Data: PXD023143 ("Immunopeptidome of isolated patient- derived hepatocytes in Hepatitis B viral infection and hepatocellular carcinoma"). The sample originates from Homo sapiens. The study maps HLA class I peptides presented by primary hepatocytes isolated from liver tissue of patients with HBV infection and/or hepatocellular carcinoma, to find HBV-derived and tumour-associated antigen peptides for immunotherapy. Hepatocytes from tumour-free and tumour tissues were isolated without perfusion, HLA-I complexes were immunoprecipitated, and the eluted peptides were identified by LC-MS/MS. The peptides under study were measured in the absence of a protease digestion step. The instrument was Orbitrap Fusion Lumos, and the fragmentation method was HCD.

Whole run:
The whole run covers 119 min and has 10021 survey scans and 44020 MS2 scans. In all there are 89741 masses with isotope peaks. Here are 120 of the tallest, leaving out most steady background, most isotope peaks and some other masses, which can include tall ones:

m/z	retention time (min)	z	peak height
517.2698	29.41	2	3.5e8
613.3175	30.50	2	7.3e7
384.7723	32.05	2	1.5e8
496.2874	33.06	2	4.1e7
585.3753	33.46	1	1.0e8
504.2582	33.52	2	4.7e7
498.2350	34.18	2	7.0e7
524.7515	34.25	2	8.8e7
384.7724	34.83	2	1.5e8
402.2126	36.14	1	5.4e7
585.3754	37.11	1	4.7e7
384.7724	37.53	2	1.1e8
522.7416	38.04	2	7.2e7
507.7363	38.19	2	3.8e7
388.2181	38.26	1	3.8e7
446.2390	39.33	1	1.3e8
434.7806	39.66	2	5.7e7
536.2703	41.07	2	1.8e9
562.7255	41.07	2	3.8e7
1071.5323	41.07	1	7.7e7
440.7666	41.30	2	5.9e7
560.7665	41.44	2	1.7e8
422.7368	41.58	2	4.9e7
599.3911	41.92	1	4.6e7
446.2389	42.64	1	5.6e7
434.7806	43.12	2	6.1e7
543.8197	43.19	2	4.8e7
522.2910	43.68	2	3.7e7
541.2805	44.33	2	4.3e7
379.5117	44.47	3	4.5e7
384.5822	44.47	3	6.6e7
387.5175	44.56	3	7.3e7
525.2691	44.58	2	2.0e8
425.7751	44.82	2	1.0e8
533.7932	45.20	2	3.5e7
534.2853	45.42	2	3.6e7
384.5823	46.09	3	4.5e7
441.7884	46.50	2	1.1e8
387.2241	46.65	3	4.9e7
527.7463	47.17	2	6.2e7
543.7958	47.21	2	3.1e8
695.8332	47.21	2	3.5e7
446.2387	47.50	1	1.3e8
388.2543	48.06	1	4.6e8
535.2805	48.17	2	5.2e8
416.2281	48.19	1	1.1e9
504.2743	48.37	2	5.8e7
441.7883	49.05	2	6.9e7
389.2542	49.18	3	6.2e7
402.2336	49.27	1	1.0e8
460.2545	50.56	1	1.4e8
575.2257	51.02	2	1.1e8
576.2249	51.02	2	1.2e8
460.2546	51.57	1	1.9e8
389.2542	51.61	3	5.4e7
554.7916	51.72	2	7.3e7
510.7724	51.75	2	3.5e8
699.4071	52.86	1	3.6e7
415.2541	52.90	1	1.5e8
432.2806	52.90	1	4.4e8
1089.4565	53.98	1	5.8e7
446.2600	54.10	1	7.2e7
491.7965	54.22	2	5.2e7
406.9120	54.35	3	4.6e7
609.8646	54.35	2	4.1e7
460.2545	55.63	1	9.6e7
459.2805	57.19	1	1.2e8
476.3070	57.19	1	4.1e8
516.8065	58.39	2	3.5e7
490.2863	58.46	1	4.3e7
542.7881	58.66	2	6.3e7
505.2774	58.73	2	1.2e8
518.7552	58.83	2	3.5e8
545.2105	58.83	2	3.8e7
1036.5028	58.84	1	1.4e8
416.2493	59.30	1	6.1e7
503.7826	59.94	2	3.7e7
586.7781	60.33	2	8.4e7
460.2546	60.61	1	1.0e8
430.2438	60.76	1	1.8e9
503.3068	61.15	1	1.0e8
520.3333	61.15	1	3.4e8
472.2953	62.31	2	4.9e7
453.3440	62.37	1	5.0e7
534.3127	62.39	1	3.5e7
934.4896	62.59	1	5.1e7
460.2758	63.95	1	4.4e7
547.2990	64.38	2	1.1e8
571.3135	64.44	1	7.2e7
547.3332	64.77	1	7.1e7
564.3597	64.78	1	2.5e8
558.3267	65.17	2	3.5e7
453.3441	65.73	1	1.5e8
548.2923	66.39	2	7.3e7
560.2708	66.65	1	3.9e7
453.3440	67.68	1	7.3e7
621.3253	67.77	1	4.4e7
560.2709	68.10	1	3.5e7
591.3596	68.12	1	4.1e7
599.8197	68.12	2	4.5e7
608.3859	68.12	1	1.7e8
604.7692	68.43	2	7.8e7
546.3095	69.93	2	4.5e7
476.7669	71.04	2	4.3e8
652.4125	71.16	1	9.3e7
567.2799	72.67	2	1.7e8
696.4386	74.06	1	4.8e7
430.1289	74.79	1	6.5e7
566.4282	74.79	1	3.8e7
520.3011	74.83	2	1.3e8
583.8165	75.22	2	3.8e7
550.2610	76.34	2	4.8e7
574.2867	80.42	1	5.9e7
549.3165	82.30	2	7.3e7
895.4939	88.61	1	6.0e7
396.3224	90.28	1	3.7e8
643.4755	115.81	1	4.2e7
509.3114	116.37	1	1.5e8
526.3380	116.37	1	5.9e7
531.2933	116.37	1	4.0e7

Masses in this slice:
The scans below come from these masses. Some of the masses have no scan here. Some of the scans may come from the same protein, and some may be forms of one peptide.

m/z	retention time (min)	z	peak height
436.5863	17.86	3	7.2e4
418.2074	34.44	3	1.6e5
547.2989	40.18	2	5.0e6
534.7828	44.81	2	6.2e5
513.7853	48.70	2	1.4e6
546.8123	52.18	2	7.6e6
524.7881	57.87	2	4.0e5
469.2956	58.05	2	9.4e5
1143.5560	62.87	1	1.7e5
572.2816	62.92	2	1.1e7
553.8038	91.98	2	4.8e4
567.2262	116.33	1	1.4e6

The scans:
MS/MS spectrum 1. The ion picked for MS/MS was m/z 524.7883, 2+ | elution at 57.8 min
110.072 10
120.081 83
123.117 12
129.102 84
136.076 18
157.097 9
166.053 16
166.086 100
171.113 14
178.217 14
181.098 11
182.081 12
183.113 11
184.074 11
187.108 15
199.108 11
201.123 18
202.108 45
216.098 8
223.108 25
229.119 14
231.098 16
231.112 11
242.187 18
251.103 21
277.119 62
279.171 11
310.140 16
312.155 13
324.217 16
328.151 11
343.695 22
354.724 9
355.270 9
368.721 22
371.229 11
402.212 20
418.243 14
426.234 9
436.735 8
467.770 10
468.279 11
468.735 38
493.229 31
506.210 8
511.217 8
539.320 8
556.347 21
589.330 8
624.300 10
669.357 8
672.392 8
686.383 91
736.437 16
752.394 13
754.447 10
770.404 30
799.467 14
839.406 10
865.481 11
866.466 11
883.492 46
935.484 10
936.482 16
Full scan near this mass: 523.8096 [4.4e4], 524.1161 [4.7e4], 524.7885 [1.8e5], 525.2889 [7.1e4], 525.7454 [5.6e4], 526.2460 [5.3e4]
Candidate sequences:
#1 IKISNPTEF [firm, 99%]
Annotated peaks:
166.086 y1
120.081 imm(F)
277.119 y2-H2O
883.492 b8
493.229 y4
368.721 b7-H2O²⁺
556.347 b5
242.187 b2
736.437 b7-H2O
310.140 int. PTE-H2O
865.481 b8-H2O
328.151 int. PTE
866.466 b8-NH3
754.447 b7
935.484 y8
355.270 b3
539.320 b5-NH3

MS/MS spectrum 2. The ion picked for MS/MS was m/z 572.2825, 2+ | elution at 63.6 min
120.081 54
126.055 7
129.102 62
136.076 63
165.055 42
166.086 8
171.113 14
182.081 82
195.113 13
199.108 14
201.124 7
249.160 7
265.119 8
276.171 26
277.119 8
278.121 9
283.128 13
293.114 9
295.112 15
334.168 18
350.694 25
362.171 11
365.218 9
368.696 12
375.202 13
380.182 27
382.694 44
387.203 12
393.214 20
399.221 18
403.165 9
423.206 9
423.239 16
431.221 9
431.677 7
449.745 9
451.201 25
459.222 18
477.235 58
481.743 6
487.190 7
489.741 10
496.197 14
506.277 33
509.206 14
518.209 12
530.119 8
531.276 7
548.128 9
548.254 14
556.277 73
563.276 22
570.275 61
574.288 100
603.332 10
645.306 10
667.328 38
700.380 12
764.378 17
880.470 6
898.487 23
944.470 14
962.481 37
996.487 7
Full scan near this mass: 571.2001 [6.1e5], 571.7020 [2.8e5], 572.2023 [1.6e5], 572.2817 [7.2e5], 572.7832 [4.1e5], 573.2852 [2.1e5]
Candidate sequences:
#1 FKFM[Oxidation]PPPTY [firm, 99%]
Annotated peaks:
574.288 y5
182.081 y1
556.277 y5-H2O
136.076 imm(Y)
570.275 b4
477.235 y4
120.081 imm(F)
382.694 b6²⁺
667.328 b5
962.481 b8
506.277 b4-CH4SO
380.182 y3
276.171 b2
898.487 b8-CH4SO
563.276 parent-H2O²⁺
393.214 int. PPPT
334.168 b5²⁺
459.222 y4-H2O
764.378 b6
423.239 b3
295.112 int. FM[Oxidation]
199.108 int. PT
171.113 int. PT-CO
944.470 b8-H2O
283.128 y2
195.113 int. PP
700.380 b6-CH4SO
362.171 y3-H2O
603.332 b5-CH4SO
489.741 y8-H2O²⁺
423.206 int. KFM[Oxidation]
431.221 b7²⁺
265.119 y2-H2O
996.487 y8
481.743 b8²⁺

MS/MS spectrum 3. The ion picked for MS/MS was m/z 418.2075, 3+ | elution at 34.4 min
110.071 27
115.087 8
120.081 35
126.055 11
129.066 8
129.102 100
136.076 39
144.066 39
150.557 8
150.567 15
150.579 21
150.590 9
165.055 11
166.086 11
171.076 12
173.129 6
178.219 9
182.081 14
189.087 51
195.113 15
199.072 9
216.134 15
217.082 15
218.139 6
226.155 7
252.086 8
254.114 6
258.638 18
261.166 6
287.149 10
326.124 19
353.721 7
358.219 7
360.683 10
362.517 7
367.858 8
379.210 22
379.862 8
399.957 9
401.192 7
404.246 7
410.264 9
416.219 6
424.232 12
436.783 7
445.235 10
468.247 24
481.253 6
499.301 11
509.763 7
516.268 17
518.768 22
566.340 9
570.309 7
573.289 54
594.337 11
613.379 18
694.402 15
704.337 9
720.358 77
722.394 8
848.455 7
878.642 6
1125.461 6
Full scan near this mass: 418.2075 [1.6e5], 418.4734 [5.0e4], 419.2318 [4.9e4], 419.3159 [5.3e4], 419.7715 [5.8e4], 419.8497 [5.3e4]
Candidate sequences:
#1 DTTSKFGHGRF [firm, 99%]
Annotated peaks:
720.358 y6
573.289 y5
189.087 a2
120.081 imm(F)
110.071 imm(H)
468.247 y8²⁺
518.768 y9²⁺
379.210 y3
258.638 y4²⁺
516.268 y4
217.082 b2
216.134 int. SK
166.086 y1
287.149 y5²⁺
360.683 y6²⁺
199.072 b2-H2O
379.862 y10³⁺
848.455 y7
509.763 y9-H2O²⁺
416.219 y7-NH3²⁺

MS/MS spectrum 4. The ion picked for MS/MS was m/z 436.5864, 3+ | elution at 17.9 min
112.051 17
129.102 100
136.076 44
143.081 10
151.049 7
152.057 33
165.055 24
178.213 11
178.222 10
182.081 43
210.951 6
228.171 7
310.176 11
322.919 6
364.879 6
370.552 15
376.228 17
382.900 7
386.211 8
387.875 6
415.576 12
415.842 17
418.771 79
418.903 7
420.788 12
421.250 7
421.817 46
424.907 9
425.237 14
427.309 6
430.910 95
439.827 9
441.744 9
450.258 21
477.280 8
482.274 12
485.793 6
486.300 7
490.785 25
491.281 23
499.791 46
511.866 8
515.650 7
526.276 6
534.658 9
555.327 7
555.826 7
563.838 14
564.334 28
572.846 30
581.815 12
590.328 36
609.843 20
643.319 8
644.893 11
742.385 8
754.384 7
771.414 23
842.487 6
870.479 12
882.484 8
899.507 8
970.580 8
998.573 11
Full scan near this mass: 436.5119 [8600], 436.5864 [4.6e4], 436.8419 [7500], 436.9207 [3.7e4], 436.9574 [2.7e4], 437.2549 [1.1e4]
Candidate sequences:
#1 KKRENDKVKY [firm, 99%]
Annotated peaks:
129.102 b2²⁺
430.910 parent-NH3³⁺
499.791 b8²⁺
136.076 imm(Y)
182.081 y1
590.328 y9²⁺
490.785 b8-H2O²⁺
491.281 b8-NH3²⁺
771.414 b6
450.258 b7²⁺
563.838 b9²⁺
581.815 y9-NH3²⁺
310.176 y2
998.573 b8
441.744 b7-NH3²⁺
882.484 b7-NH3
970.580 a8
899.507 b7
386.211 b6²⁺
555.826 b9-NH3²⁺ M+1
228.171 int. KV
555.327 b9-NH3²⁺
754.384 b6-NH3
526.276 y8²⁺

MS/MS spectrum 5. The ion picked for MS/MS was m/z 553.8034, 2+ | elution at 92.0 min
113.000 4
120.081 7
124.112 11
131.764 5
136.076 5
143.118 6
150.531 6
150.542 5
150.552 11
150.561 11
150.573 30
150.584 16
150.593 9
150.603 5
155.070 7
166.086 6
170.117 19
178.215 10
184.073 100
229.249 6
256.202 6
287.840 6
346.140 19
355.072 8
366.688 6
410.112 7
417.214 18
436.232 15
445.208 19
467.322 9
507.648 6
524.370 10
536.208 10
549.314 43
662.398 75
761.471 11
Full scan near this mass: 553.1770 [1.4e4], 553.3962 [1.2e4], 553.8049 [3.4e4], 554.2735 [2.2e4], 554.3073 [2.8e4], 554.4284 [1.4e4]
Candidate sequences:
#1 [Gln->pyro-Glu]-QYAVLLNRF [firm, 99%]
Annotated peaks:
662.398 y5
549.314 y4
346.140 b3
445.208 b4
417.214 a4
436.232 y3
761.471 y6
120.081 imm(F)
166.086 y1
136.076 imm(Y)

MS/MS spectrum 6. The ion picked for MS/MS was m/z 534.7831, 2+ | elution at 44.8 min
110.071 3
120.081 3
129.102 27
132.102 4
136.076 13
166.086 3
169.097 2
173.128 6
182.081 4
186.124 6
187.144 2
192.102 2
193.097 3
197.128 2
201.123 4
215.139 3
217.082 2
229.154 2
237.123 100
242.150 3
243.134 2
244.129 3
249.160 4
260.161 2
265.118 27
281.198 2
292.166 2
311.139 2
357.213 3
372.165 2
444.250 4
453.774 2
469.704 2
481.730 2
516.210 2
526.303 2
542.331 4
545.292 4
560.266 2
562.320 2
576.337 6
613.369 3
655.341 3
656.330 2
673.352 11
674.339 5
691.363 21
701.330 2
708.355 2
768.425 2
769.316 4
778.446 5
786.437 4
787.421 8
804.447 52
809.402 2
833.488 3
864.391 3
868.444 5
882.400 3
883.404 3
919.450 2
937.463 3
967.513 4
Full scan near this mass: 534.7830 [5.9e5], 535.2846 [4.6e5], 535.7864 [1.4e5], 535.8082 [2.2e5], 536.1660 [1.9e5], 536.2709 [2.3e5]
Candidate sequences:
#1 TYIDKSTQL [firm, 99%]
Annotated peaks:
237.123 a2
804.447 y7
265.118 b2
691.363 y6
136.076 imm(Y)
673.352 y6-H2O
787.421 y7-NH3
576.337 y5
674.339 y6-NH3
967.513 y8
132.102 y1
786.437 y7-H2O
242.150 y2-H2O
357.213 int. IDK
937.463 b8
244.129 int. DK
243.134 y2-NH3
708.355 b6
809.402 b7
919.450 b8-H2O
260.161 y2

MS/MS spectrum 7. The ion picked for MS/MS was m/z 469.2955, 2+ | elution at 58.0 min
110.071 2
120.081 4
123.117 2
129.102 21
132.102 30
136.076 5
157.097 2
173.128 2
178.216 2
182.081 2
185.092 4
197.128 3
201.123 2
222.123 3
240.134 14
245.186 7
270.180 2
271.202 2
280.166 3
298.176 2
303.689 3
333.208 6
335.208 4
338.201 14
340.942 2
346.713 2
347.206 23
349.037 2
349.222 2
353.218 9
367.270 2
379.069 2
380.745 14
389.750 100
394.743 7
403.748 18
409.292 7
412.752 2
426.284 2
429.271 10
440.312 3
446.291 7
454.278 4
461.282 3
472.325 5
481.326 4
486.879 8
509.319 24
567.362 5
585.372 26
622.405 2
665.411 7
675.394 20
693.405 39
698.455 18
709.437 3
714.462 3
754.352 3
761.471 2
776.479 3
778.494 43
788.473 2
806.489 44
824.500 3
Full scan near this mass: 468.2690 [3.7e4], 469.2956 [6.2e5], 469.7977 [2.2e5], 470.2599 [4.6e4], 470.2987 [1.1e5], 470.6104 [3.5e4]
Candidate sequences:
#1 [Gln->pyro-Glu]-QKIRPSIL [firm, 99%]
Annotated peaks:
806.489 b7
778.494 a7
693.405 b6
132.102 y1
585.372 y5
509.319 b4
347.206 b6²⁺
675.394 b6-H2O
403.748 b7²⁺
698.455 y6
338.201 b6-H2O²⁺
240.134 b2
429.271 y4
353.218 b3
245.186 y2
665.411 a6
394.743 b7-H2O²⁺
567.362 y5-H2O
481.326 a4
454.278 int. IRPS
335.208 b3-H2O
185.092 int. PS
222.123 b2-H2O
280.166 int. PSI-H2O
303.689 b5²⁺
173.128 int. SI-CO
201.123 int. SI
298.176 int. PSI
788.473 b7-H2O
157.097 int. PS-CO

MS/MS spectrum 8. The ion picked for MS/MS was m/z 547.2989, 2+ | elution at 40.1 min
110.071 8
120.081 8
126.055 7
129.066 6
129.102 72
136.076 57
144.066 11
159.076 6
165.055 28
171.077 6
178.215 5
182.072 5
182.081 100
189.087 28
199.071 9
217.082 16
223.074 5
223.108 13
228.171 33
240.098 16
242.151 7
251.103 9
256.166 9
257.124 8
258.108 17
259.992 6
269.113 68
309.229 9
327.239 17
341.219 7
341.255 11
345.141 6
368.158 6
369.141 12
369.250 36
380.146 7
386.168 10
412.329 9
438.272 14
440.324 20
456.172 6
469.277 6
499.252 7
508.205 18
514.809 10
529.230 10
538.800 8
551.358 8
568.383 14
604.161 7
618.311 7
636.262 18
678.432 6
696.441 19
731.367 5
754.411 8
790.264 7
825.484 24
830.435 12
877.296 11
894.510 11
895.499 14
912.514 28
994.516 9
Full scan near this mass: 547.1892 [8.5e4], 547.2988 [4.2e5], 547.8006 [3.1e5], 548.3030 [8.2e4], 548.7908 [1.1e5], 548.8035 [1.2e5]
Candidate sequences:
#1 VKVIQQESY [firm, 99%]
Annotated peaks:
182.081 y1
269.113 y2
136.076 imm(Y)
228.171 b2
912.514 b8
189.087 int. ES-CO
825.484 b7
440.324 b4
696.441 b6
636.262 y5-H2O
508.205 y4-H2O
327.239 b3
258.108 int. QE
217.082 int. ES
240.098 int. QE-H2O
568.383 b5
341.255 int. KVI
894.510 b8-H2O
386.168 int. QQE
199.071 int. ES-H2O
251.103 y2-H2O
412.329 a4
994.516 y8
309.229 b3-H2O
257.124 int. QQ
551.358 b5-NH3
242.151 int. IQ
499.252 int. IQQE
341.219 int. VIQ
380.146 y3-H2O
345.141 int. QES
469.277 int. VIQQ
368.158 int. QQE-H2O
678.432 b6-H2O

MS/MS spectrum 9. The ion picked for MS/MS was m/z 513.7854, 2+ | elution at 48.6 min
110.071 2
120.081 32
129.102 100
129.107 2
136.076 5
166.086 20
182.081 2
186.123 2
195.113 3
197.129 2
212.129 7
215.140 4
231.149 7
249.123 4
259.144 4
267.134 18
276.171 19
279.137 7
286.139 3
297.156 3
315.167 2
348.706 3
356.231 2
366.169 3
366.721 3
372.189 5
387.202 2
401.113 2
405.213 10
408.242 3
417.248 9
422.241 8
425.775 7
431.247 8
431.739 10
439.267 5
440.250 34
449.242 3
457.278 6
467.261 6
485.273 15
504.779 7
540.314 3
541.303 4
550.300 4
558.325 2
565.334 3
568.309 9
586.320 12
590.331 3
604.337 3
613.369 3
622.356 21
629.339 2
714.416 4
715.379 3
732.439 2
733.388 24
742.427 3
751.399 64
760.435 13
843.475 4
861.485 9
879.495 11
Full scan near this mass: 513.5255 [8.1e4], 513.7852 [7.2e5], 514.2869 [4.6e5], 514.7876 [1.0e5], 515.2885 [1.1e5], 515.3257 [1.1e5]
Candidate sequences:
#1 FKEGKGLTF [firm, 99%]
Annotated peaks:
751.399 y7
440.250 y8²⁺
120.081 imm(F)
733.388 y7-H2O
622.356 y6
166.086 y1
276.171 b2
267.134 y2
760.435 b7
879.495 y8
431.739 y8-NH3²⁺
405.213 b3
861.485 b8
431.247 b8²⁺
422.241 b8-H2O²⁺
504.779 parent-H2O²⁺
372.189 int. EGKG
259.144 b2-NH3
843.475 b8-H2O
215.140 int. LT
249.123 y2-H2O
565.334 y5
590.331 b5
297.156 int. KEG-H2O
742.427 b7-H2O
315.167 int. KEG
186.123 int. GK
387.202 b3-H2O
356.231 int. GKGL
629.339 b6-H2O
732.439 a7
197.129 int. LT-H2O

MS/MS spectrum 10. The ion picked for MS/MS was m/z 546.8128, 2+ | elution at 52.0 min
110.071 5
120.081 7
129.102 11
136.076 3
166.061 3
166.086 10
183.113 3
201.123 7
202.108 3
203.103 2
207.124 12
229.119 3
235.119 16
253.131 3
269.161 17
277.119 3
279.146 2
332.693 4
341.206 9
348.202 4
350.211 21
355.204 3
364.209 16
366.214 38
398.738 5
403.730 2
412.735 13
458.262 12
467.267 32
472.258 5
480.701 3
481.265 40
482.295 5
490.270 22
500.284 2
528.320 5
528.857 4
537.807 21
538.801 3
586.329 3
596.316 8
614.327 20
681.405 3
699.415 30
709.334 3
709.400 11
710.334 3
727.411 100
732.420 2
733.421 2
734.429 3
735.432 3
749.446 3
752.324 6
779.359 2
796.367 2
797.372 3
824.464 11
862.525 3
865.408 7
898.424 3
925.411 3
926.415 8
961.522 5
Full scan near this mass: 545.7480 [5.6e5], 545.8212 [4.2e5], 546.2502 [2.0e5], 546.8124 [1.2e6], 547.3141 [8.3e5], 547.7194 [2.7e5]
Candidate sequences:
#1 ETIRNIPHL [firm, 99%]
Annotated peaks:
727.411 b6
481.265 b8²⁺
366.214 y3
699.415 a6
537.807 parent-H2O²⁺
614.327 b5
269.161 y2
235.119 int. PH
364.209 b6²⁺
412.735 b7²⁺
207.124 int. PH-CO
709.400 b6-H2O
824.464 b7
596.316 b5-H2O
110.071 imm(H)
482.295 y8²⁺
472.258 b8-H2O²⁺
961.522 b8
348.202 y3-H2O
862.525 y7
355.204 b6-H2O²⁺
749.446 y6
586.329 a5
732.420 y6-NH3
403.730 b7-H2O²⁺
203.103 a2
500.284 b4

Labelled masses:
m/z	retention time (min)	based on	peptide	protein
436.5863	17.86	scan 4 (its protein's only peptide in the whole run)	KKRENDKVKY	APPL1 (rests on one peptide)
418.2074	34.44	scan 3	DTTSKFGHGRF	RPL3 (or a close relative)
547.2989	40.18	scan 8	VKVIQQESY	EIF3E
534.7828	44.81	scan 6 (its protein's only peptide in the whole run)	TYIDKSTQL	PAAT (rests on one peptide)
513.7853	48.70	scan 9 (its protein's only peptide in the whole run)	FKEGKGLTF	MICU1 (rests on one peptide)
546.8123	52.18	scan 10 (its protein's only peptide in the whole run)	ETIRNIPHL	HAUS2 (rests on one peptide)
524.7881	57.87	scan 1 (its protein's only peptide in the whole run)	IKISNPTEF	NUSAP1 (rests on one peptide)
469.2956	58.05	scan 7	[Gln->pyro-Glu]-QKIRPSIL	TXNIP
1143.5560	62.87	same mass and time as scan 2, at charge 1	FKFM[Oxidation]PPPTY	TXNIP
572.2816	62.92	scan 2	FKFM[Oxidation]PPPTY	TXNIP
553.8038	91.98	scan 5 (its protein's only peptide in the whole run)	[Gln->pyro-Glu]-QYAVLLNRF	NSUN3 (rests on one peptide)
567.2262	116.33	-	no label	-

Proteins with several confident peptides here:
- Scans 2 and 7: 2 peptides of Thioredoxin-interacting protein (TXNIP, Q9H3M7). These scans cover residues 258-265 and 370-378 of its 391 residues.